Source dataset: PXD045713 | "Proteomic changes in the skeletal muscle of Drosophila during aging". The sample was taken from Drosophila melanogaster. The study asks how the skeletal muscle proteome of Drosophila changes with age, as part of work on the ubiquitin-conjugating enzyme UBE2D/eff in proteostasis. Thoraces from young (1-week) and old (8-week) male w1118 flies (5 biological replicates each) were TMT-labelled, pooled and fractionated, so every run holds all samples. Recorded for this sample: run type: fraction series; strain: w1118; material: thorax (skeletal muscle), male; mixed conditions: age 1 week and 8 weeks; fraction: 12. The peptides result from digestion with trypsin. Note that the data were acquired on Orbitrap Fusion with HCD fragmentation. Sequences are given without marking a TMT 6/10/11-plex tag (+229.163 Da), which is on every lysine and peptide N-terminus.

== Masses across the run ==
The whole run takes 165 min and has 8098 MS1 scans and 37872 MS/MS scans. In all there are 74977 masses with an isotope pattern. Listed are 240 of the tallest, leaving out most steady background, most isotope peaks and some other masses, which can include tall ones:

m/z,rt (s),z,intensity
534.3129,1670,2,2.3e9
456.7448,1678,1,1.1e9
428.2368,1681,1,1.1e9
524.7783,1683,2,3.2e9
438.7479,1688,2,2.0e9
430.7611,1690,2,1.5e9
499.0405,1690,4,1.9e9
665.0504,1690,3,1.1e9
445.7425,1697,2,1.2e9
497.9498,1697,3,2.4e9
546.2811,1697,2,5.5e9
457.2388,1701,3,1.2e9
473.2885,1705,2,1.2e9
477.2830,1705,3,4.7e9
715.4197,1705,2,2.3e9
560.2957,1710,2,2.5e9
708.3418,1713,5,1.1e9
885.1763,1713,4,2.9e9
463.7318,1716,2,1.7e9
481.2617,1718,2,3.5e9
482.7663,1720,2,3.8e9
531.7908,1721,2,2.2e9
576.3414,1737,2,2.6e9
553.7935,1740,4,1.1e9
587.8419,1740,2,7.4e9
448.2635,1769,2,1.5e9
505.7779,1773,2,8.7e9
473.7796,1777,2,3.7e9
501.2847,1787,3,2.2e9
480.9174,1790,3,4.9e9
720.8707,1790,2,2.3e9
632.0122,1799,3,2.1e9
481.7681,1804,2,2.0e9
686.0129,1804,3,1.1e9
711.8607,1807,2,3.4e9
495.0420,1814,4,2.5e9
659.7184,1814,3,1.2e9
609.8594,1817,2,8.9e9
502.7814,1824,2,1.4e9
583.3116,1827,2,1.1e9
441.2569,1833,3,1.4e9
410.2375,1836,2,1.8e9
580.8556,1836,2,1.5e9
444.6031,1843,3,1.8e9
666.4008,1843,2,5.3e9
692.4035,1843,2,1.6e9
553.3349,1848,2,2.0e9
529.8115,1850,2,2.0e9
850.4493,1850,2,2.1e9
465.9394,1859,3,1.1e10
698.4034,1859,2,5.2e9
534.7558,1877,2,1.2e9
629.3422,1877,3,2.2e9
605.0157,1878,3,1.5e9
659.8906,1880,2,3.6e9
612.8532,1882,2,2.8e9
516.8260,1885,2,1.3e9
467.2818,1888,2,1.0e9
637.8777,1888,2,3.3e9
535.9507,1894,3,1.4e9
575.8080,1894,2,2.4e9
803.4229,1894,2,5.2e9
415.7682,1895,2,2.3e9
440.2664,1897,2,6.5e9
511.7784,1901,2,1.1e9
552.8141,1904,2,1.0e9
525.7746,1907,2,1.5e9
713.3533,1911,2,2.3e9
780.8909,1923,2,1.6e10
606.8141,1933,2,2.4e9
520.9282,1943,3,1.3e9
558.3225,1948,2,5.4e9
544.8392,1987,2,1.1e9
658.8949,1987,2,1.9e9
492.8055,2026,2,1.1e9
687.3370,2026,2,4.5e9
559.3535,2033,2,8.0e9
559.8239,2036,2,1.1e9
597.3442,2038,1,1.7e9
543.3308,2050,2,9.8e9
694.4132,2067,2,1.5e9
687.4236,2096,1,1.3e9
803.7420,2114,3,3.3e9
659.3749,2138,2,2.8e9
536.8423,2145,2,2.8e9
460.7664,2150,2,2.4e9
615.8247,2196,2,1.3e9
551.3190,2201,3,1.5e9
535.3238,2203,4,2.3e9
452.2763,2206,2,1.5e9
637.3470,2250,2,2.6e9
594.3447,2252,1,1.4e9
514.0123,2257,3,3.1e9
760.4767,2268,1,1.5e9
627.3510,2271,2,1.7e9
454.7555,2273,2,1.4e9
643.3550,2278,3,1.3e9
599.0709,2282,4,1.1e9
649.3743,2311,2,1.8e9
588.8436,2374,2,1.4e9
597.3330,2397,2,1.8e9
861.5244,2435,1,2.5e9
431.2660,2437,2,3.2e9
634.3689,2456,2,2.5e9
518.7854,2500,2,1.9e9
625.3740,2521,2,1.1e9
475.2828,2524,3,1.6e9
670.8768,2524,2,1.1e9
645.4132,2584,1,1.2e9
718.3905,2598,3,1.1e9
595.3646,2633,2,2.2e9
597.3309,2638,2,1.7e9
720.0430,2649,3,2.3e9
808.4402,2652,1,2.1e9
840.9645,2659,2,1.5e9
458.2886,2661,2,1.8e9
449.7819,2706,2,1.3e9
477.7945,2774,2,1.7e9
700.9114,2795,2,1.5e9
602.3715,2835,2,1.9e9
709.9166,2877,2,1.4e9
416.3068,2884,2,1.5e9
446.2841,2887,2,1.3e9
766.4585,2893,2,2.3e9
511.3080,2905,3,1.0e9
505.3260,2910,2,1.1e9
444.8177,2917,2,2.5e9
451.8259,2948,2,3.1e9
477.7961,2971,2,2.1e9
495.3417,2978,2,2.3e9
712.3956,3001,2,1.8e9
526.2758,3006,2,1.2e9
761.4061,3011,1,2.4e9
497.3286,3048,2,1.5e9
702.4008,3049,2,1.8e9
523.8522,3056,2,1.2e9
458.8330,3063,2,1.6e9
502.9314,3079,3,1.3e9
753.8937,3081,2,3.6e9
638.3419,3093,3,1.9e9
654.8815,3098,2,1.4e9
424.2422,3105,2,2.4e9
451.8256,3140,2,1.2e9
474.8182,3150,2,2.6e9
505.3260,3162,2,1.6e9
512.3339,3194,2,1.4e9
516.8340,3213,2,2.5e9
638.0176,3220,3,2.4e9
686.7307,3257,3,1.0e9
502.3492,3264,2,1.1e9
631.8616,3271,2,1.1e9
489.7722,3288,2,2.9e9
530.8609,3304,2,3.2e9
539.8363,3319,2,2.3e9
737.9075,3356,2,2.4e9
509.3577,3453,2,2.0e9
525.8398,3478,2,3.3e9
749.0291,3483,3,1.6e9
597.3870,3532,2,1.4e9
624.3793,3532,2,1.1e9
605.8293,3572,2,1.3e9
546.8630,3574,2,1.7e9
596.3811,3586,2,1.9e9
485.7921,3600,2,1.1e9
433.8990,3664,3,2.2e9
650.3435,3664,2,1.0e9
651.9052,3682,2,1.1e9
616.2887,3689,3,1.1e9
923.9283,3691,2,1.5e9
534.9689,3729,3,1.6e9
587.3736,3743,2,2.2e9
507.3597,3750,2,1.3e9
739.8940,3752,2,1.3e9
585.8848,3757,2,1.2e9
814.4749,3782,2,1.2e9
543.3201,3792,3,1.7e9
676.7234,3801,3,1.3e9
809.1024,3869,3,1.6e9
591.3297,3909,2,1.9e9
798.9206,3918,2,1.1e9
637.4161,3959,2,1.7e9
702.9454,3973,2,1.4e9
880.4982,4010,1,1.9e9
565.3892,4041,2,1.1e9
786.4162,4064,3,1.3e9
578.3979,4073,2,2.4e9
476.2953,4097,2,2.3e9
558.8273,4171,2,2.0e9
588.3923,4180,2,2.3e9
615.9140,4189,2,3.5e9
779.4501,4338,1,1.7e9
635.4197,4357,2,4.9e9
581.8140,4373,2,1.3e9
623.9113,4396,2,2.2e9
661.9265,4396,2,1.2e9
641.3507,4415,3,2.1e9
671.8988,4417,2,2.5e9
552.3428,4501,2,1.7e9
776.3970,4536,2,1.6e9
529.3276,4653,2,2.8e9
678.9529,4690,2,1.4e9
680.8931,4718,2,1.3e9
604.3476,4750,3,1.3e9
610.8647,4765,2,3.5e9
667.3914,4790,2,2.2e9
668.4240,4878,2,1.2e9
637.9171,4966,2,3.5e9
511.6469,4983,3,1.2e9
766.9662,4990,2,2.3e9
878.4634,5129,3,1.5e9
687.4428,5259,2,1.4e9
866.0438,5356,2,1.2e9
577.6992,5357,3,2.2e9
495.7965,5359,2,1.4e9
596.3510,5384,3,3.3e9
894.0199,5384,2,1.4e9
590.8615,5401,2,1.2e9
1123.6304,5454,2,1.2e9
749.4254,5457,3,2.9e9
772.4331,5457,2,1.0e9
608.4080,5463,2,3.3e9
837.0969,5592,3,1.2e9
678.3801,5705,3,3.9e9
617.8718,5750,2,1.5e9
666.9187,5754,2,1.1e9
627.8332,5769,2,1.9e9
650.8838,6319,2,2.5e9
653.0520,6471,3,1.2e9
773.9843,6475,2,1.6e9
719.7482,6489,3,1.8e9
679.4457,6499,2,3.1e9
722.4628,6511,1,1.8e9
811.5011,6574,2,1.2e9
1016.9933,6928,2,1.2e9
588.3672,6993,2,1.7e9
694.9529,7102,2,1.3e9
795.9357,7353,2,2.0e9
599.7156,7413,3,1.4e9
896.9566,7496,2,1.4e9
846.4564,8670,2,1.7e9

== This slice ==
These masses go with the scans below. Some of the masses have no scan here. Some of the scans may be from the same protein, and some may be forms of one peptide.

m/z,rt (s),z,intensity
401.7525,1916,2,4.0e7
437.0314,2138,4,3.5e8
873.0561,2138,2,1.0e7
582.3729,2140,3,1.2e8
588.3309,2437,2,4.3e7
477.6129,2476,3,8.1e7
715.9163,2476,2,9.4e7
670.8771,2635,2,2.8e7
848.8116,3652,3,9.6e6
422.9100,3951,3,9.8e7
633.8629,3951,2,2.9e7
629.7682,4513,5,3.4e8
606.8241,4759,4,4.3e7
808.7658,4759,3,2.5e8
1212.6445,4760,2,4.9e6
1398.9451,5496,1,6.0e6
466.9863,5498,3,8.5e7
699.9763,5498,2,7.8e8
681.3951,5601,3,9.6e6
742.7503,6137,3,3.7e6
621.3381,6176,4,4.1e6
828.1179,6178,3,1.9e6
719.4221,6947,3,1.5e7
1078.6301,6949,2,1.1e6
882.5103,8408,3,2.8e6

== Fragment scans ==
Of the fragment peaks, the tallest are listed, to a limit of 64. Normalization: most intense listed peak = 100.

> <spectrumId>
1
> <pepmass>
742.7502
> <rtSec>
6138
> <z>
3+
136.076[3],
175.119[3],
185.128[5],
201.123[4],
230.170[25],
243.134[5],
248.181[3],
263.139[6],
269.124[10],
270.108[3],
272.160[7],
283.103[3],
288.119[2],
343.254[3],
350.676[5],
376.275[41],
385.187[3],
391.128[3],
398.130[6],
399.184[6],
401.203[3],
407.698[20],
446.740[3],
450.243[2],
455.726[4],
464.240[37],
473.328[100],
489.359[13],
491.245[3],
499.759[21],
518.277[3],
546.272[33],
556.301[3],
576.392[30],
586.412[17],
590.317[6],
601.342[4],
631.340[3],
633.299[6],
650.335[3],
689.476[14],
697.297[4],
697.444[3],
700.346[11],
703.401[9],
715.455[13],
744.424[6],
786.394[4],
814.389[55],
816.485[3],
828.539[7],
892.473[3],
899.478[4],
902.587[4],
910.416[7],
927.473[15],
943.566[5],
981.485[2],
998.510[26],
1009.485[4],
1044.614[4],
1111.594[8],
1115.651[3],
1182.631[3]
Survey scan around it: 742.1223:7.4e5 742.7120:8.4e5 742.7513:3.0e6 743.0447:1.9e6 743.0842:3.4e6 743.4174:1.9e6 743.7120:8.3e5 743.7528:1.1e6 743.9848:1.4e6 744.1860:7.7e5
What each peak is:
376.275: y1
473.328: y2
586.412: y3
715.455: y4
828.539: y5
943.566: y6
1044.614: y7
1115.651: y8
546.272: b3
700.346: b5
814.389: b6
927.473: b7
998.510: b8
1111.594: b9
1182.631: b10
697.444: y4-H2O
981.485: b8-NH3
518.277: a3
786.394: a6
899.478: a7
185.128: internal IA
243.134: internal LE
269.124: internal NPG
270.108: internal ATD-H2O
288.119: internal ATD
401.203: internal LATD
230.170: tag ion
First choice: DSNPGNIALATDLELPK (very high)
Source protein: Malic enzyme (Men, Q9NIW2)

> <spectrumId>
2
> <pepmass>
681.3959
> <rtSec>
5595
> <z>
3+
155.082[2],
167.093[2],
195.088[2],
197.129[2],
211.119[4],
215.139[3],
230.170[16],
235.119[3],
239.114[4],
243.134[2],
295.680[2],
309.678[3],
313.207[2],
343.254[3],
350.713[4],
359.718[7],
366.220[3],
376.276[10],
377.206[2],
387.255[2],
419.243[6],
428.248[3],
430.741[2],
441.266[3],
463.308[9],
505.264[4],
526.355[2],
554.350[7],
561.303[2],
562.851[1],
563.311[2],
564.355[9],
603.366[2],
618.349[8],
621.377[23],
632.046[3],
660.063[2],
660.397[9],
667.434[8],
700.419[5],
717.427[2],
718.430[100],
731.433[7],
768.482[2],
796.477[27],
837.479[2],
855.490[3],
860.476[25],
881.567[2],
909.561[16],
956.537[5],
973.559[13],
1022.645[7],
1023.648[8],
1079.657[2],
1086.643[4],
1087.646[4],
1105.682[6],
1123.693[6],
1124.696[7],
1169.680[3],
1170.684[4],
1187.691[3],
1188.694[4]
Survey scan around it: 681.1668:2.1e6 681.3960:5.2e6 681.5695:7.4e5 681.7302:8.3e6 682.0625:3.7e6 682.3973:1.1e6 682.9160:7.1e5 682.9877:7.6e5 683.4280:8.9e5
What each peak is:
376.276: y1
463.308: y2
564.355: y3
621.377: y4
718.430: y5
359.718: y5++
855.490: y6
428.248: y6++
956.537: y7
377.206: b1
505.264: b2
618.349: b3
731.433: b4
860.476: b5
973.559: b6
1086.643: b7
1187.691: b8
603.366: y4-H2O
700.419: y5-H2O
350.713: y5-H2O++
837.479: y6-H2O
419.243: y6-H2O++
441.266: b2-CH4SO
554.350: b3-CH4SO
667.434: b4-CH4SO
796.477: b5-CH4SO
909.561: b6-CH4SO
1022.645: b7-CH4SO
1123.693: b8-CH4SO
1169.680: b8-H2O
660.063: precursor-CH4SO+++
155.082: internal PG
197.129: internal IT-H2O
211.119: internal TH-CO
215.139: internal IT
235.119: internal HP
239.114: internal TH
243.134: internal LE
230.170: tag ion
1023.648: b7-CH4SO isotope
1087.646: b7 isotope
1124.696: b8-CH4SO isotope
1188.694: b8 isotope
First choice: M(ox)QLLEIITHPGTSK (very high)
Source protein: Trifunctional enzyme subunit alpha, mitochondrial (Mtpalpha, Q9V397)

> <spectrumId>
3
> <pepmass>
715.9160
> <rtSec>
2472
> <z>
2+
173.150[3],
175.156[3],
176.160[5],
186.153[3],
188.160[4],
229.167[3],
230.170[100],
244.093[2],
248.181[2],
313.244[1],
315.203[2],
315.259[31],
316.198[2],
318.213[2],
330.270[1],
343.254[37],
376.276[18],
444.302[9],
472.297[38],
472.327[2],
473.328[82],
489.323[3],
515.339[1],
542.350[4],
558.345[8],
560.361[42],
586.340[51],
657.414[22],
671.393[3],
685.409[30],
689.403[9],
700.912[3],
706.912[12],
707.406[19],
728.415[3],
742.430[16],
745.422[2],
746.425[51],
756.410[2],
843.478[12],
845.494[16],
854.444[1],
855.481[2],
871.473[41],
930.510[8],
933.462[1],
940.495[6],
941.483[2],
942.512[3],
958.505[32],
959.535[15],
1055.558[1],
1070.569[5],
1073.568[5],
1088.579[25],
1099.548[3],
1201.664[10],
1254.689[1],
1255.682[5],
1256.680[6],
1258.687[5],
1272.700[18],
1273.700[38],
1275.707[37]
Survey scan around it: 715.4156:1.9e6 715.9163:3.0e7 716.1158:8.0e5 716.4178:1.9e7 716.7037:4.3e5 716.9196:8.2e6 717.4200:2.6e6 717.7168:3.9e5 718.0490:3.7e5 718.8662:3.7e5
What each peak is:
376.276: y1
473.328: y2
560.361: y3
689.403: y4
746.425: y5
845.494: y6
959.535: y7
1088.579: y8
343.254: b1
472.297: b2
586.340: b3
685.409: b4
742.430: b5
871.473: b6
958.505: b7
1055.558: b8
542.350: y3-H2O
671.393: y4-H2O
728.415: y5-H2O
942.512: y7-NH3
1070.569: y8-H2O
854.444: b6-NH3
940.495: b7-H2O
941.483: b7-NH3
315.259: a1
444.302: a2
558.345: a3
657.414: a4
843.478: a6
930.510: a7
706.912: precursor-H2O++
707.406: precursor-NH3++
244.093: internal EN
230.170: tag ion
First choice: IENVGESPK (very high)
Source protein: Glorund, isoform D (glo, A0ACD4DAT6)

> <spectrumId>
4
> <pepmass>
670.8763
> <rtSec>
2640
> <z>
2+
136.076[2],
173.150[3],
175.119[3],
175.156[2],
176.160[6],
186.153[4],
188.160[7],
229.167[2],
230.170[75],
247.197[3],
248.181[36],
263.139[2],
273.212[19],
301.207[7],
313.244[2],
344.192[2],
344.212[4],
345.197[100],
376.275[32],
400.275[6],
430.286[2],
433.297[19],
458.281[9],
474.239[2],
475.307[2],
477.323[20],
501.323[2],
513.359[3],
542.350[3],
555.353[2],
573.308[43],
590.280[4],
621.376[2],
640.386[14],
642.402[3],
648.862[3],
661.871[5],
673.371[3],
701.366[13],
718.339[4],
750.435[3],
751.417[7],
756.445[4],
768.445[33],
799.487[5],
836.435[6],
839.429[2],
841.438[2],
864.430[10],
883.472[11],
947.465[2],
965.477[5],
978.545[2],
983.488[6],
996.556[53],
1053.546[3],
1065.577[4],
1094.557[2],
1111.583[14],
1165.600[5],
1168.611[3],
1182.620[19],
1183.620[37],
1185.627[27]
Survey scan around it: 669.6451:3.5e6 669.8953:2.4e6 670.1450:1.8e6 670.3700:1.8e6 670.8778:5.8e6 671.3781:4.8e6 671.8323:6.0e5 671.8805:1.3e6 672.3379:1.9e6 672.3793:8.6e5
What each peak is:
376.275: y1
477.323: y2
640.386: y3
768.445: y4
883.472: y5
996.556: y6
345.197: b1
458.281: b2
573.308: b3
701.366: b4
864.430: b5
965.477: b6
750.435: y4-H2O
751.417: y4-NH3
978.545: y6-H2O
947.465: b6-H2O
430.286: a2
673.371: a4
836.435: a5
661.871: precursor-H2O++
136.076: imm(Y)
230.170: tag ion
First choice: DLDQYTK (very high)
Source protein: Trifunctional enzyme subunit alpha, mitochondrial (Mtpalpha, Q9V397)

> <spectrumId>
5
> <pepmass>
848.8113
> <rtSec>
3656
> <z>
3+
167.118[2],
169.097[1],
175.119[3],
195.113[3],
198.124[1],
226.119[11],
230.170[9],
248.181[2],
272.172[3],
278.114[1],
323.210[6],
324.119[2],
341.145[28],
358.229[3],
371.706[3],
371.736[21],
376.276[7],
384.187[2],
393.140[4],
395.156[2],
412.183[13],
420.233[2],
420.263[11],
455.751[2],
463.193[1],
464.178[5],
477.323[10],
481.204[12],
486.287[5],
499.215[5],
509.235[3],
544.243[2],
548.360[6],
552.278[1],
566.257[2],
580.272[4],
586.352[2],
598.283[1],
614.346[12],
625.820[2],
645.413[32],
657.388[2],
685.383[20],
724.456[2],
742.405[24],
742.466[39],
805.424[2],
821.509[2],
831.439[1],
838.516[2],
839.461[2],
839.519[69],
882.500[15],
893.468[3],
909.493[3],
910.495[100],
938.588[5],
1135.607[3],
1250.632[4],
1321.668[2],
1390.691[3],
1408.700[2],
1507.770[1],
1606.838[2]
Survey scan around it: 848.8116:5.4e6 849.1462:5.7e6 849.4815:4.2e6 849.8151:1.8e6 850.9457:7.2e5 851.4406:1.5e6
What each peak is:
376.276: y1
477.323: y2
548.360: y3
645.413: y4
323.210: y4++
742.466: y5
371.736: y5++
839.519: y6
420.263: y6++
938.588: y7
358.229: b1
486.287: b2
614.346: b3
685.383: b4
742.405: b5
839.461: b6
910.495: b7
1135.607: b9
1250.632: b10
1321.668: b11
1408.700: b12
1507.770: b13
1606.838: b14
724.456: y5-H2O
821.509: y6-H2O
893.468: b7-NH3
1390.691: b12-H2O
586.352: a3
657.388: a4
882.500: a7
167.118: internal PP-CO
169.097: internal PA
195.113: internal PP
198.124: internal PQ-CO
226.119: internal PQ
341.145: internal PQD
412.183: internal APQD
499.215: internal PQDAS
509.235: internal PAPQD
580.272: internal PAPQDA
598.283: internal PQDASV
230.170: tag ion
First choice: QQQAGPAPQDASVVVPPPATK (very high)
Source protein: Adenosylhomocysteinase-like 1 (AhcyL1, Q9VZX9)

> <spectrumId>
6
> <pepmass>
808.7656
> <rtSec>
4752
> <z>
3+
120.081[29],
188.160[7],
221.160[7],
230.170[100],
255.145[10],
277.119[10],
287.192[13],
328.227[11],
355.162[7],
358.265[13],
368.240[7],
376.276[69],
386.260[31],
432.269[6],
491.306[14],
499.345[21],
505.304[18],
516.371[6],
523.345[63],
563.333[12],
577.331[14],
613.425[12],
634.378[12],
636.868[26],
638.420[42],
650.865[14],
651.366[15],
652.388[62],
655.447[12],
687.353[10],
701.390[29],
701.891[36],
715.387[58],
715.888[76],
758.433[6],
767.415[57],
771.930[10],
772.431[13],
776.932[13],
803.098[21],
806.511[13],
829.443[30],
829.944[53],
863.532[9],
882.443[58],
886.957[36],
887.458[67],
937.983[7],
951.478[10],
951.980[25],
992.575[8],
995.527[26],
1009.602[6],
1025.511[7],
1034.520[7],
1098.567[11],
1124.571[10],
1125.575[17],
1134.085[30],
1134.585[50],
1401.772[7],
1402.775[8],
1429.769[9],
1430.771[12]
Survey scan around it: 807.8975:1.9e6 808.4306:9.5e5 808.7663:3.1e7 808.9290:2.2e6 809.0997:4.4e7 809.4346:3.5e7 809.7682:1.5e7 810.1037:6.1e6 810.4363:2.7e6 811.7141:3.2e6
What each peak is:
376.276: y1
523.345: y2
652.388: y3
767.415: y4
882.443: y5
995.527: y6
1124.571: y7
287.192: b1
386.260: b2
499.345: b3
655.447: b4
328.227: b4++
1009.602: b8
505.304: b8++
577.331: b10++
650.865: b11++
1429.769: b12
715.387: b12++
771.930: b13++
829.443: b14++
886.957: b15++
951.478: b16++
634.378: y3-H2O
638.420: b4-NH3
368.240: b5-NH3++
806.511: b6-NH3
863.532: b7-NH3
432.269: b7-NH3++
992.575: b8-NH3
358.265: a2
1401.772: a12
803.098: precursor-NH3+++
277.119: internal FE
355.162: internal PAGE
120.081: imm(F)
230.170: tag ion
651.366: b11++ isotope
715.888: b12++ isotope
772.431: b13++ isotope
829.944: b14++ isotope
887.458: b15++ isotope
1402.775: a12 isotope
1430.771: b12 isotope
First choice: GVIRPAGEGSFEIDDEFK (very high)
Source protein: Laminin subunit alpha (LanA, Q00174)

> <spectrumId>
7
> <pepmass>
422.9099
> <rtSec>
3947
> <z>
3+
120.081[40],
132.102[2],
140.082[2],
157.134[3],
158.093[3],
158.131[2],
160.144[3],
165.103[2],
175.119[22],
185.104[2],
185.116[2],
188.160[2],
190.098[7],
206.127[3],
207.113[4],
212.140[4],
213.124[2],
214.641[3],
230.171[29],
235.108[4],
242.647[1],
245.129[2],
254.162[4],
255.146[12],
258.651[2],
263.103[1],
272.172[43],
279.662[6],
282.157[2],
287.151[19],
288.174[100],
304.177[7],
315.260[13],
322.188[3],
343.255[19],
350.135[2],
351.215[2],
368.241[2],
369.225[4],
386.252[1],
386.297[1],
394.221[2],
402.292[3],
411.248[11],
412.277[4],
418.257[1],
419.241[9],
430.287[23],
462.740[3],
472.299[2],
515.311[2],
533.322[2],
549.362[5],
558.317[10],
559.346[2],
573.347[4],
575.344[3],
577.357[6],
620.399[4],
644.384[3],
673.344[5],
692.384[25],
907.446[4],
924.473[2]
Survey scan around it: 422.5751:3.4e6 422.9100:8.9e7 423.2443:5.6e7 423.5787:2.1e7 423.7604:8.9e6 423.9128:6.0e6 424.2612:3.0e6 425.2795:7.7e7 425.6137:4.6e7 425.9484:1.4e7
What each peak is:
175.119: y1
272.172: y2
214.641: y3++
575.344: y4
288.174: y4++
924.473: y7
462.740: y7++
343.255: b1
430.287: b2
577.357: b3
692.384: b4
158.093: y1-NH3
254.162: y2-H2O
255.146: y2-NH3
411.248: y3-NH3
206.127: y3-NH3++
558.317: y4-NH3
279.662: y4-NH3++
673.344: y5-NH3
907.446: y7-NH3
412.277: b2-H2O
559.346: b3-H2O
315.260: a1
402.292: a2
549.362: a3
207.113: internal SF-CO
235.108: internal SF
263.103: internal FD
304.177: internal FR
350.135: internal SFD
120.081: imm(F)
230.171: tag ion
First choice: ISFDFRPR (very high)
Source protein: Laminin subunit alpha (LanA, Q00174)

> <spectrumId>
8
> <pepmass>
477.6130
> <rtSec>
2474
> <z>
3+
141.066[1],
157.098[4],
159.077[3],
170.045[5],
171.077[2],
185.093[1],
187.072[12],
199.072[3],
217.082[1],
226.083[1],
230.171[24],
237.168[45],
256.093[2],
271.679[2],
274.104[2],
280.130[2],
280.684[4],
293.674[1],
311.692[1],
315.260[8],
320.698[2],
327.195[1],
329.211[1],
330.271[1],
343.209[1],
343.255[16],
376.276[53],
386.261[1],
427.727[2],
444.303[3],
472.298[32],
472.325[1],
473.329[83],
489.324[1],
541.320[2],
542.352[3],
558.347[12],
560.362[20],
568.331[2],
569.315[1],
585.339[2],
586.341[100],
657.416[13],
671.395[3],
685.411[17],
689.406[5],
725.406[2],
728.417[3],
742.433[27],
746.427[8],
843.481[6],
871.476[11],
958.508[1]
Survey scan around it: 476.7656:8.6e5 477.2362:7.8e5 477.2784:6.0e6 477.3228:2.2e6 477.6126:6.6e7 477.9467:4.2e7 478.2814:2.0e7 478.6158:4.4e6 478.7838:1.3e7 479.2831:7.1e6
Same neutral mass as scan 3, in a different charge state and at about the same time. Shared peaks include scan 3's b5, b6, b7, y1, y2, y3, y4 and y5.
What each peak is:
376.276: y1
473.329: y2
237.168: y2++
560.362: y3
280.684: y3++
689.406: y4
746.427: y5
343.255: b1
472.298: b2
586.341: b3
685.411: b4
742.433: b5
871.476: b6
958.508: b7
542.352: y3-H2O
271.679: y3-H2O++
671.395: y4-H2O
728.417: y5-H2O
568.331: b3-H2O
569.315: b3-NH3
725.406: b5-NH3
315.260: a1
444.303: a2
558.347: a3
657.416: a4
843.481: a6
157.098: internal VG
159.077: internal GE-CO
185.093: internal SP
187.072: internal GE
199.072: internal ES-H2O
217.082: internal ES
256.093: internal GES-H2O
274.104: internal GES
230.171: tag ion
First choice: IENVGESPK (very high)
Source protein: Glorund, isoform D (glo, A0ACD4DAT6)

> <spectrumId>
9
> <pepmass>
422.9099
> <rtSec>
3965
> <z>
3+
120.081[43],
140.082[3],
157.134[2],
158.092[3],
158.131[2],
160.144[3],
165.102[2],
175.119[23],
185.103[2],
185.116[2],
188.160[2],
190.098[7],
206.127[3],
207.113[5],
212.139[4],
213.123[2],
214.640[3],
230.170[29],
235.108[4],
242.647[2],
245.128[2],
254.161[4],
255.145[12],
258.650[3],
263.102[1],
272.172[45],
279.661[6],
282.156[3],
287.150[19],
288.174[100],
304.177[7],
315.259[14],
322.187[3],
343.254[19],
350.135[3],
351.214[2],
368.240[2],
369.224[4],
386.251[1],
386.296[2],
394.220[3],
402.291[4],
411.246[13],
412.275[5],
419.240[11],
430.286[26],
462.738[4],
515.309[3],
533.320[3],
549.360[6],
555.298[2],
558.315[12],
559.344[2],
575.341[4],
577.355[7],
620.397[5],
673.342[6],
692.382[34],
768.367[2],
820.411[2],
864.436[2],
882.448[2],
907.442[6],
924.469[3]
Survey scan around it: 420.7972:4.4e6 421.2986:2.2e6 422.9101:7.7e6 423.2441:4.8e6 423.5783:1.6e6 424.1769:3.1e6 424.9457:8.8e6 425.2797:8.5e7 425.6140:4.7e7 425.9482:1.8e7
Same precursor as scan 7 and at about the same time. Shared peaks include that scan's b4, y1, y2, y3++, y4, y4++, y7 and y7++.
What each peak is:
175.119: y1
272.172: y2
214.640: y3++
575.341: y4
288.174: y4++
924.469: y7
462.738: y7++
343.254: b1
430.286: b2
577.355: b3
692.382: b4
158.092: y1-NH3
254.161: y2-H2O
255.145: y2-NH3
411.246: y3-NH3
206.127: y3-NH3++
558.315: y4-NH3
279.661: y4-NH3++
673.342: y5-NH3
820.411: y6-NH3
907.442: y7-NH3
412.275: b2-H2O
559.344: b3-H2O
315.259: a1
402.291: a2
549.360: a3
207.113: internal SF-CO
235.108: internal SF
263.102: internal FD
304.177: internal FR
350.135: internal SFD
120.081: imm(F)
230.170: tag ion
First choice: ISFDFRPR (very high)
Source protein: Laminin subunit alpha (LanA, Q00174)

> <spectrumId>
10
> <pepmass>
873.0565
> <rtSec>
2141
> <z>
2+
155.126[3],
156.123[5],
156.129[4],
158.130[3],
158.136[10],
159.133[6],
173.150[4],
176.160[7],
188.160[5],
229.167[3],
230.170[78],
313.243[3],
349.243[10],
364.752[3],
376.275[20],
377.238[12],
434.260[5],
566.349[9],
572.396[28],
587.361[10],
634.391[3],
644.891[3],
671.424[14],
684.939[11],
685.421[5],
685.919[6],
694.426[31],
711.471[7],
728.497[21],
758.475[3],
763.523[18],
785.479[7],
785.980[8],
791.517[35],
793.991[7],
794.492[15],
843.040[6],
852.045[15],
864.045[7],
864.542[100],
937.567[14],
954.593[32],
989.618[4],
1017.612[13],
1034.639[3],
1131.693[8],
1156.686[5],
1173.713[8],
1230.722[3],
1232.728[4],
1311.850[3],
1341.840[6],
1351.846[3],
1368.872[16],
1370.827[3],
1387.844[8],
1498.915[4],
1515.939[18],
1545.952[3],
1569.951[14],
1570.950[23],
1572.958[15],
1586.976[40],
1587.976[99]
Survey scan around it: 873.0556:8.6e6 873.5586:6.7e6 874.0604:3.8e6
What each peak is:
376.275: y1
572.396: y3
728.497: y4
364.752: y4++
954.593: y6
1311.850: y7
1368.872: y8
684.939: y8++
377.238: b1
434.260: b2
791.517: b3
1017.612: b5
1173.713: b6
587.361: b6++
685.421: b8++
711.471: y4-NH3
937.567: y6-NH3
1156.686: b6-NH3
349.243: a1
763.523: a3
989.618: a5
864.045: precursor-H2O++
864.542: precursor-NH3++
230.170: tag ion
685.919: b8++ isotope
First choice: FGKPERPVK (very high)
Source protein: Trifunctional enzyme subunit alpha, mitochondrial (Mtpalpha, Q9V397)

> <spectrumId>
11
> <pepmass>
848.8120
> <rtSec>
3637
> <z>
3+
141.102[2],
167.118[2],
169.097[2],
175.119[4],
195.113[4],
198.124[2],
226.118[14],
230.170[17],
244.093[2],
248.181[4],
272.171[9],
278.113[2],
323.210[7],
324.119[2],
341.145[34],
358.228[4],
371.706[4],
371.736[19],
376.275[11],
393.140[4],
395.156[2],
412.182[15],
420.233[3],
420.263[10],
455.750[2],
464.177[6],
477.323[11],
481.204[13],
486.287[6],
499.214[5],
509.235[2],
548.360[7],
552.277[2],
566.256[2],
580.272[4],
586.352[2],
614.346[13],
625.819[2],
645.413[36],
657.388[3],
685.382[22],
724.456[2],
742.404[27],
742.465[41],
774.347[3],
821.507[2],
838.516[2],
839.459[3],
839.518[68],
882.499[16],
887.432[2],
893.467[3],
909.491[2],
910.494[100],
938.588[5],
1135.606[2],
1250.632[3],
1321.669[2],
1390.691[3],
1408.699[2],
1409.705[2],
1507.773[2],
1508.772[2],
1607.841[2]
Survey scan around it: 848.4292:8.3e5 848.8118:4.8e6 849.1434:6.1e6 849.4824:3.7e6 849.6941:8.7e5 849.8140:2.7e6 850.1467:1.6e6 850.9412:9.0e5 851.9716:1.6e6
The same precursor as scan 5 and at about the same time. Recurring here: that scan's y3, y4, y4++, y5, y5++, y6, y6++ and y7.
What each peak is:
376.275: y1
477.323: y2
548.360: y3
645.413: y4
323.210: y4++
742.465: y5
371.736: y5++
839.518: y6
420.263: y6++
938.588: y7
358.228: b1
486.287: b2
614.346: b3
685.382: b4
742.404: b5
839.459: b6
910.494: b7
1135.606: b9
1250.632: b10
1321.669: b11
1408.699: b12
1507.773: b13
724.456: y5-H2O
821.507: y6-H2O
893.467: b7-NH3
1390.691: b12-H2O
586.352: a3
657.388: a4
882.499: a7
141.102: internal PA-CO
167.118: internal PP-CO
169.097: internal PA
195.113: internal PP
198.124: internal PQ-CO
226.118: internal PQ
244.093: internal QD
341.145: internal PQD
412.182: internal APQD
499.214: internal PQDAS
509.235: internal PAPQD
580.272: internal PAPQDA
230.170: tag ion
1409.705: b12 isotope
1508.772: b13 isotope
First choice: QQQAGPAPQDASVVVPPPATK (very high)
Source protein: Adenosylhomocysteinase-like 1 (AhcyL1, Q9VZX9)

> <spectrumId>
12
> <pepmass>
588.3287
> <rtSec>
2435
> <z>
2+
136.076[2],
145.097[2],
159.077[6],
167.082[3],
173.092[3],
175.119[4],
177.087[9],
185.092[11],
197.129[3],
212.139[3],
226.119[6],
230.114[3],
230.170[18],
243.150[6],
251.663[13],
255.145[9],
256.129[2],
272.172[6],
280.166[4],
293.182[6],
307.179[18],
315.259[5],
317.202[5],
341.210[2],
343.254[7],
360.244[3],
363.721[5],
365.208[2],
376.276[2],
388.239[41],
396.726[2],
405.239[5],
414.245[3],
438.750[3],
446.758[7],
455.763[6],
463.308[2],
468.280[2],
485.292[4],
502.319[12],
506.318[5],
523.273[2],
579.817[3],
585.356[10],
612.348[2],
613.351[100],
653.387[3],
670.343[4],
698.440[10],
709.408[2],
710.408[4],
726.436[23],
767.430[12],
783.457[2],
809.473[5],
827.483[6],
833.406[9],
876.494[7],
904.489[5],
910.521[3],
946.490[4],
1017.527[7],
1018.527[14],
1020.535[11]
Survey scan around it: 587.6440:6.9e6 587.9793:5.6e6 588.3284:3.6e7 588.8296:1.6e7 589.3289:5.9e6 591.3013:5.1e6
What each peak is:
175.119: y1
272.172: y2
523.273: y5
670.343: y6
833.406: y7
343.254: b1
506.318: b2
653.387: b3
710.408: b4
767.430: b5
904.489: b6
255.145: y2-NH3
315.259: a1
876.494: a6
579.817: precursor-NH3++
136.076: imm(Y)
230.170: tag ion
First choice: LYFGGHPR (very high)
Source protein: Laminin subunit alpha (LanA, Q00174)

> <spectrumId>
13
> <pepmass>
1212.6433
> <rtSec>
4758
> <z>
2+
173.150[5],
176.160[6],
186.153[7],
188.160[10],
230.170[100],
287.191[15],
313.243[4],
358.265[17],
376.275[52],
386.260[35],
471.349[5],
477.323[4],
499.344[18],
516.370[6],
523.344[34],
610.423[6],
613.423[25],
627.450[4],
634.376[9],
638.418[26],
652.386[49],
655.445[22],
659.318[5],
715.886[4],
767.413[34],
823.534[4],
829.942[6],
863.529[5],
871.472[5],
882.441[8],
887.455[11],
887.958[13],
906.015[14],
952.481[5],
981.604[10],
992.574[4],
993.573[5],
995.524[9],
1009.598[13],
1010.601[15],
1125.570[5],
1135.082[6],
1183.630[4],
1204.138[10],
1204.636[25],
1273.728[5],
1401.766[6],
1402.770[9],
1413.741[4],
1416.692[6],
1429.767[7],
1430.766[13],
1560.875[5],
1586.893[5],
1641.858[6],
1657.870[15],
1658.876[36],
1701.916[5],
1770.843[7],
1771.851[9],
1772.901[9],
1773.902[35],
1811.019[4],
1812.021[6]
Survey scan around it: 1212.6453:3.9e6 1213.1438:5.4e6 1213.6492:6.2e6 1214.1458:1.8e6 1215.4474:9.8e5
Same neutral mass as scan 6, at another charge and at about the same time. Shared peaks include that scan's b8, b12, y1, y2, y3, y4, y5 and y6.
What each peak is:
376.275: y1
523.344: y2
652.386: y3
767.413: y4
882.441: y5
995.524: y6
287.191: b1
386.260: b2
499.344: b3
655.445: b4
823.534: b6
1009.598: b8
1429.767: b12
1657.870: b14
1772.901: b15
634.376: y3-H2O
638.418: b4-NH3
863.529: b7-NH3
992.574: b8-NH3
358.265: a2
471.349: a3
627.450: a4
981.604: a8
1401.766: a12
1204.138: precursor-NH3++
230.170: tag ion
993.573: b8-NH3 isotope
1010.601: b8 isotope
1204.636: precursor-NH3++ isotope
1402.770: a12 isotope
First choice: GVIRPAGEGSFEIDDEFK (very high)
Source protein: Laminin subunit alpha (LanA, Q00174)

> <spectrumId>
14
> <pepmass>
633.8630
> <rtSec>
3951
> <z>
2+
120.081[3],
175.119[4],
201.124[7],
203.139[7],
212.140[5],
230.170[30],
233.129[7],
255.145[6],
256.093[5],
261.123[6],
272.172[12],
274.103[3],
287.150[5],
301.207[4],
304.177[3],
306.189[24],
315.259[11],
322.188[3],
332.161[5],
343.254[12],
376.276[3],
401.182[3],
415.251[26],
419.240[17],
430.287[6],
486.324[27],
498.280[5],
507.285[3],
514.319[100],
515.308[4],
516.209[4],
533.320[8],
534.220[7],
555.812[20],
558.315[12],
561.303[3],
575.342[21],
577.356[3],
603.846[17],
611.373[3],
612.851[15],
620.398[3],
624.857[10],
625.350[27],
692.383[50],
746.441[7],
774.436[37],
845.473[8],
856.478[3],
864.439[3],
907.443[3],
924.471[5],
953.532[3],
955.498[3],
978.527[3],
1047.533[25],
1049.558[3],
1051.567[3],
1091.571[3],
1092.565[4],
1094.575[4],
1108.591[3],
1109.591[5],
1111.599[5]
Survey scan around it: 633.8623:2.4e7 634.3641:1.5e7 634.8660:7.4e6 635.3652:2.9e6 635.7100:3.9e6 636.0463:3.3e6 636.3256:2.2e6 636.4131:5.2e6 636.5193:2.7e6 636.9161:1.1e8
The same neutral mass as scan 7, in a different charge state and at about the same time. The peaks in common include that scan's b1, b2, b3, b4, y1, y2, y4 and y7.
What each peak is:
175.119: y1
272.172: y2
575.342: y4
924.471: y7
343.254: b1
430.287: b2
577.356: b3
692.383: b4
498.280: b6++
255.145: y2-NH3
558.315: y4-NH3
907.443: y7-NH3
978.527: b6-NH3
315.259: a1
624.857: precursor-H2O++
625.350: precursor-NH3++
120.081: imm(F)
230.170: tag ion
First choice: ISFDFRPR (very high)
Source protein: Laminin subunit alpha (LanA, Q00174)

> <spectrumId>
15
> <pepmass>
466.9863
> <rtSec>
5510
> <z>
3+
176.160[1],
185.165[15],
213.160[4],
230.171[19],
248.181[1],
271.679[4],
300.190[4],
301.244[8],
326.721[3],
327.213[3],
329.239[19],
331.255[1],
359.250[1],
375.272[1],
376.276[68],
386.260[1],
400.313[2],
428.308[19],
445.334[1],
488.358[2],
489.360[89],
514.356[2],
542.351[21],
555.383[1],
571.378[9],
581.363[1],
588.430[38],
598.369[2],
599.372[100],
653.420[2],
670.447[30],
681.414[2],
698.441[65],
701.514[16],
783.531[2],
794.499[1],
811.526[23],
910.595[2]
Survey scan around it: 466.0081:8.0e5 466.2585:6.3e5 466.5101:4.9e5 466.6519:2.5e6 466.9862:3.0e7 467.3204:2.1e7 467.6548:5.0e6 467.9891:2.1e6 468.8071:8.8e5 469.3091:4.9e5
What each peak is:
376.276: y1
489.360: y2
588.430: y3
701.514: y4
329.239: b1
428.308: b2
542.351: b3
599.372: b4
698.441: b5
811.526: b6
910.595: b7
359.250: y1-NH3
581.363: b4-H2O
681.414: b5-NH3
794.499: b6-NH3
301.244: a1
400.313: a2
514.356: a3
571.378: a4
670.447: a5
783.531: a6
185.165: internal VL-CO
213.160: internal VL
230.171: tag ion
First choice: VVNGVLVIK (very high)
Source protein: Trifunctional enzyme subunit alpha, mitochondrial (Mtpalpha, Q9V397)

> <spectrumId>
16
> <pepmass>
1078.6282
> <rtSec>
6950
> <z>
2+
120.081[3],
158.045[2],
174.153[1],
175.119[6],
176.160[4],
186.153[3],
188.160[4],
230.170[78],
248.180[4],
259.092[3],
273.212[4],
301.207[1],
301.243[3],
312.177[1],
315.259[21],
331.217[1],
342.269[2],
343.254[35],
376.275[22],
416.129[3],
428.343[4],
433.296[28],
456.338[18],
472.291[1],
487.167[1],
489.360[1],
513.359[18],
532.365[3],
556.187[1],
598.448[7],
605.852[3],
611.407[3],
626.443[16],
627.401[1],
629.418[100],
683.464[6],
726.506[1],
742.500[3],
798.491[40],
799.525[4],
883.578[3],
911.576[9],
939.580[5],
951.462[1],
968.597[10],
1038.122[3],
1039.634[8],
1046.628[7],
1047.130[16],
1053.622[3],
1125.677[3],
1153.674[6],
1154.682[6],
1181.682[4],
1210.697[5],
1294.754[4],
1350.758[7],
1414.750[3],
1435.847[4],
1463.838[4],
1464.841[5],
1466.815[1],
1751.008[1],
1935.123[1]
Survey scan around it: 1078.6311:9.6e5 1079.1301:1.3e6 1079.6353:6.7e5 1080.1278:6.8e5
What each peak is:
376.275: y1
433.296: y2
532.365: y3
629.418: y4
742.500: y5
799.525: y6
343.254: b1
456.338: b2
513.359: b3
626.443: b4
683.464: b5
798.491: b6
911.576: b7
968.597: b8
1039.634: b9
1153.674: b10
1210.697: b11
1414.750: b13
611.407: y4-H2O
939.580: y8-CH4SO
1053.622: y9-CH4SO
1181.682: y11-CH4SO
1466.815: y14-CH4SO
1350.758: b13-CH4SO
1463.838: b14-CH4SO
315.259: a1
428.343: a2
598.448: a4
883.578: a7
1125.677: a10
1046.628: precursor-CH4SO++
230.170: tag ion
1047.130: precursor-CH4SO++ isotope
1154.682: b10 isotope
1464.841: b14-CH4SO isotope
First choice: ILGLGDLGANGM(ox)GIPVGK (very high)
Source protein: Malic enzyme (Men, Q9NIW2)

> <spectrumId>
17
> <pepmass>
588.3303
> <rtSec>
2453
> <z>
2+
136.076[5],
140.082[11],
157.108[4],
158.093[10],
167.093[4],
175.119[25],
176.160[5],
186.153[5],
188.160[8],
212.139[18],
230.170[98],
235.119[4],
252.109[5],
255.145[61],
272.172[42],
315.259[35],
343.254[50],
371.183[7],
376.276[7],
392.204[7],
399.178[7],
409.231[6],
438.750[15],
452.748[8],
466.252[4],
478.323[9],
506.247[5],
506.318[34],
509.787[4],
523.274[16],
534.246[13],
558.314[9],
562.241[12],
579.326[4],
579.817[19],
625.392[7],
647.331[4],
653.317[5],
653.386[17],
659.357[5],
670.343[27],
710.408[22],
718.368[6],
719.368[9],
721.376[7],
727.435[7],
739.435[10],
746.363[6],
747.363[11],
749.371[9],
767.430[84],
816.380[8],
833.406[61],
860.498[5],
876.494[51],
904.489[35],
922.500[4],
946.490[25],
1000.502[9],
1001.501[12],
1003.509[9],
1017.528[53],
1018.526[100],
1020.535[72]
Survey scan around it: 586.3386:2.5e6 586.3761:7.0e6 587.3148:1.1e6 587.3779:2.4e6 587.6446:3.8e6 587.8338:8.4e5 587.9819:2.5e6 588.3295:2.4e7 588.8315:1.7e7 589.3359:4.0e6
Same precursor as scan 12 and at about the same time. Shared peaks include scan 12's b4, b5, b6, y1, y2, y5, y6 and y7.
What each peak is:
175.119: y1
272.172: y2
409.231: y3
466.252: y4
523.274: y5
670.343: y6
833.406: y7
343.254: b1
506.318: b2
653.386: b3
710.408: b4
767.430: b5
904.489: b6
452.748: b6++
157.108: y1-H2O
158.093: y1-NH3
255.145: y2-NH3
392.204: y3-NH3
506.247: y5-NH3
653.317: y6-NH3
816.380: y7-NH3
315.259: a1
478.323: a2
625.392: a3
739.435: a5
876.494: a6
579.326: precursor-H2O++
579.817: precursor-NH3++
235.119: internal HP
252.109: internal GGH
399.178: internal FGGH
136.076: imm(Y)
230.170: tag ion
First choice: LYFGGHPR (very high)
Source protein: Laminin subunit alpha (LanA, Q00174)

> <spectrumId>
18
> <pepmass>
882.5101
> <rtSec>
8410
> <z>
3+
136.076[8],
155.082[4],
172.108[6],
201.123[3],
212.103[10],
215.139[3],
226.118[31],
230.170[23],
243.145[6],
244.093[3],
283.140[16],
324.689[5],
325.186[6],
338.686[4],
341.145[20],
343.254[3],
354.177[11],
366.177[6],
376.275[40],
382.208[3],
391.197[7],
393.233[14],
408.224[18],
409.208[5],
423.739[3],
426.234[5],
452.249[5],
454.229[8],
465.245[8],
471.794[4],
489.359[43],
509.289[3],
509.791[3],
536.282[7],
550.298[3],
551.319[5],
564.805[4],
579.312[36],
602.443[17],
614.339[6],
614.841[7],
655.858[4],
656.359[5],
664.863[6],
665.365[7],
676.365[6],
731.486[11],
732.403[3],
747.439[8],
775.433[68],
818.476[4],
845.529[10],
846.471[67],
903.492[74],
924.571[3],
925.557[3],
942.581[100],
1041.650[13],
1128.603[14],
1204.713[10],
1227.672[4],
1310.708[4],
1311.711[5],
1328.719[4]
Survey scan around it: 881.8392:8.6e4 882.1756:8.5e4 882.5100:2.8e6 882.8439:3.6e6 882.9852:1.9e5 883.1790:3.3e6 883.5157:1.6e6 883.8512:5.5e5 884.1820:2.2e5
What each peak is:
376.275: y1
489.359: y2
602.443: y3
731.486: y4
845.529: y5
942.581: y6
471.794: y6++
1041.650: y7
1204.713: y8
393.233: b1
579.312: b2
676.365: b3
775.433: b4
846.471: b5
903.492: b6
1128.603: b8
1227.672: b9
1328.719: b10
924.571: y6-H2O
925.557: y6-NH3
1310.708: b10-H2O
551.319: a2
747.439: a4
818.476: a5
155.082: internal GP
201.123: internal VT
212.103: internal PN
215.139: internal TL
226.118: internal PQ
244.093: internal NE
283.140: internal GPQ
325.186: internal PQV
341.145: internal PNE
354.177: internal AGPQ
382.208: internal GPQV
426.234: internal PQVT
454.229: internal PNEI
550.298: internal PVAGPQ
136.076: imm(Y)
230.170: tag ion
1311.711: b10-H2O isotope
First choice: YWPVAGPQVTLYVPNEILK (very high)
Source protein: Beta galactosidase, isoform A (Gal, Q9VMJ5)

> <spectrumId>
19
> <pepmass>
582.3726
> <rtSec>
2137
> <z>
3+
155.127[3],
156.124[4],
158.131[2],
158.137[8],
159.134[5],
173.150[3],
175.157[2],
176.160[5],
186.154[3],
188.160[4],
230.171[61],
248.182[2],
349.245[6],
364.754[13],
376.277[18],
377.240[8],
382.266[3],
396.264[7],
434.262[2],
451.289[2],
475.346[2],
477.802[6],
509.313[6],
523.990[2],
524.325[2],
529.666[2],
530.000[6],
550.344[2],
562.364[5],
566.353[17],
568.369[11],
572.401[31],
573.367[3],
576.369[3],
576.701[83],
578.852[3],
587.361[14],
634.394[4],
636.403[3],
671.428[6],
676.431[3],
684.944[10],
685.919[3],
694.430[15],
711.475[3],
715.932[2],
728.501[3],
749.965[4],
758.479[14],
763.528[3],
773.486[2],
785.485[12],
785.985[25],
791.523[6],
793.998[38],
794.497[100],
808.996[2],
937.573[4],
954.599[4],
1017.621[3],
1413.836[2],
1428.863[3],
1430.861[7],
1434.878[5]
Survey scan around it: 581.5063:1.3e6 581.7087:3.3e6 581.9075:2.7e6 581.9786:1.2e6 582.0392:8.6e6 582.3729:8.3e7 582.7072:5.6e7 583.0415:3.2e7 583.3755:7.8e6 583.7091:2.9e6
The same neutral mass as scan 10, at another charge and at about the same time. Shared peaks include that scan's b5, b6++, y1, y3, y4, y4++, y6 and y8++.
What each peak is:
376.277: y1
475.346: y2
572.401: y3
728.501: y4
364.754: y4++
954.599: y6
477.802: y6++
684.944: y8++
377.240: b1
434.262: b2
791.523: b3
396.264: b3++
1017.621: b5
509.313: b5++
587.361: b6++
711.475: y4-NH3
937.573: y6-NH3
676.431: y8-NH3++
578.852: b6-NH3++
349.245: a1
763.528: a3
576.369: precursor-H2O+++
576.701: precursor-NH3+++
230.171: tag ion
First choice: FGKPERPVK (very high)
Source protein: Trifunctional enzyme subunit alpha, mitochondrial (Mtpalpha, Q9V397)

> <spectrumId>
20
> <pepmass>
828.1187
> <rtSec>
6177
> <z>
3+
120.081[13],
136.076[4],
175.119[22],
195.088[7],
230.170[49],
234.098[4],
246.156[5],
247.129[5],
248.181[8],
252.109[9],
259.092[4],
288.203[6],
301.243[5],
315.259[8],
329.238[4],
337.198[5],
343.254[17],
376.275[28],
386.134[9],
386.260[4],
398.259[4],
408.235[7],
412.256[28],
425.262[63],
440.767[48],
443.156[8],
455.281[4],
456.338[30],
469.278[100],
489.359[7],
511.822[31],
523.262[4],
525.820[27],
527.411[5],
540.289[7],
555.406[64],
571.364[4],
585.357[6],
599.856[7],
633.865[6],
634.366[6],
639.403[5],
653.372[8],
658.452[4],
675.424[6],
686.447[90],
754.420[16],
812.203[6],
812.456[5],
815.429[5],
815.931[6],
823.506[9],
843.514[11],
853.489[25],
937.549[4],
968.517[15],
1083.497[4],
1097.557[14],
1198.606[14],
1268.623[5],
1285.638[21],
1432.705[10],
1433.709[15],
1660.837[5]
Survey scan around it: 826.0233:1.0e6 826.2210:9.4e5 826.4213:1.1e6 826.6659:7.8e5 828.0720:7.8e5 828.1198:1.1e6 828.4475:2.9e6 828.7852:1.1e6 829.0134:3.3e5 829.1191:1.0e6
What each peak is:
175.119: y1
288.203: y2
425.262: y3
540.289: y4
653.372: y5
754.420: y6
853.489: y7
968.517: y8
1097.557: y9
1198.606: y10
1285.638: y11
1432.705: y12
343.254: b1
456.338: b2
555.406: b3
686.447: b4
823.506: b5
412.256: b5++
440.767: b6++
937.549: b7
469.278: b7++
525.820: b8++
815.429: b13++
408.235: y3-NH3
523.262: y4-NH3
633.865: b10-H2O++
315.259: a1
527.411: a3
658.452: a4
195.088: internal HG
252.109: internal HGG
120.081: imm(F)
230.170: tag ion
634.366: b10-H2O++ isotope
815.931: b13++ isotope
1433.709: y12 isotope
First choice: ILVMHGGLFSTEDVTLDHIR (very high)
Source protein: protein-serine/threonine phosphatase (PpD3, Q9VH81)

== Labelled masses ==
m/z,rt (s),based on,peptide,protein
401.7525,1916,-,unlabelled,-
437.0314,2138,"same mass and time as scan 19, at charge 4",FGKPERPVK,Mtpalpha
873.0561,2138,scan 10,FGKPERPVK,Mtpalpha
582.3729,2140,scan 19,FGKPERPVK,Mtpalpha
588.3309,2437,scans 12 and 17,LYFGGHPR,LanA
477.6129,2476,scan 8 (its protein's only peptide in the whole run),IENVGESPK,glo (rests on one peptide)
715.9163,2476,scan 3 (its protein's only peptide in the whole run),IENVGESPK,glo (rests on one peptide)
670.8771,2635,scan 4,DLDQYTK,Mtpalpha
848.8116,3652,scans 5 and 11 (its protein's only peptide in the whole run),QQQAGPAPQDASVVVPPPATK,AhcyL1 (rests on one peptide)
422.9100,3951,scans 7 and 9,ISFDFRPR,LanA
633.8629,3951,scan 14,ISFDFRPR,LanA
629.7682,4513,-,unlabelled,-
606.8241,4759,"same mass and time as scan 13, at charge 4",GVIRPAGEGSFEIDDEFK,LanA
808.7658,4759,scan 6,GVIRPAGEGSFEIDDEFK,LanA
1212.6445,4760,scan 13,GVIRPAGEGSFEIDDEFK,LanA
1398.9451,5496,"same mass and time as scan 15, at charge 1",VVNGVLVIK,Mtpalpha
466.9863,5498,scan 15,VVNGVLVIK,Mtpalpha
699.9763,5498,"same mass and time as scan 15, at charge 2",VVNGVLVIK,Mtpalpha
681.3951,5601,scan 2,M(ox)QLLEIITHPGTSK,Mtpalpha
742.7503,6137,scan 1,DSNPGNIALATDLELPK,Men
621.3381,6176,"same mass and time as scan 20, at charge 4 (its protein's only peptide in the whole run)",ILVMHGGLFSTEDVTLDHIR,PpD3 (rests on one peptide)
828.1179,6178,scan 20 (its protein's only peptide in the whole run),ILVMHGGLFSTEDVTLDHIR,PpD3 (rests on one peptide)
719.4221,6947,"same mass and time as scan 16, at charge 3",ILGLGDLGANGM(ox)GIPVGK,Men
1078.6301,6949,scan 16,ILGLGDLGANGM(ox)GIPVGK,Men
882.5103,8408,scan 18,YWPVAGPQVTLYVPNEILK,Gal

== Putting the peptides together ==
- Scans 1 and 16: 2 peptides of Malic enzyme (Men, Q9NIW2). These scans cover residues 122-138 and 359-376 of its 763 residues.
- Scans 2, 4, 10, 15 and 19: 4 peptides of Trifunctional enzyme subunit alpha, mitochondrial (Mtpalpha, Q9V397). These scans cover residues 56-64, 366-374, 518-531 and 582-588 of its 783 residues.
- Scans 6, 7, 9, 12, 13, 14 and 17: 3 peptides of Laminin subunit alpha (LanA, Q00174). These scans cover residues 1281-1298, 3000-3007 and 3559-3566 of its 3712 residues.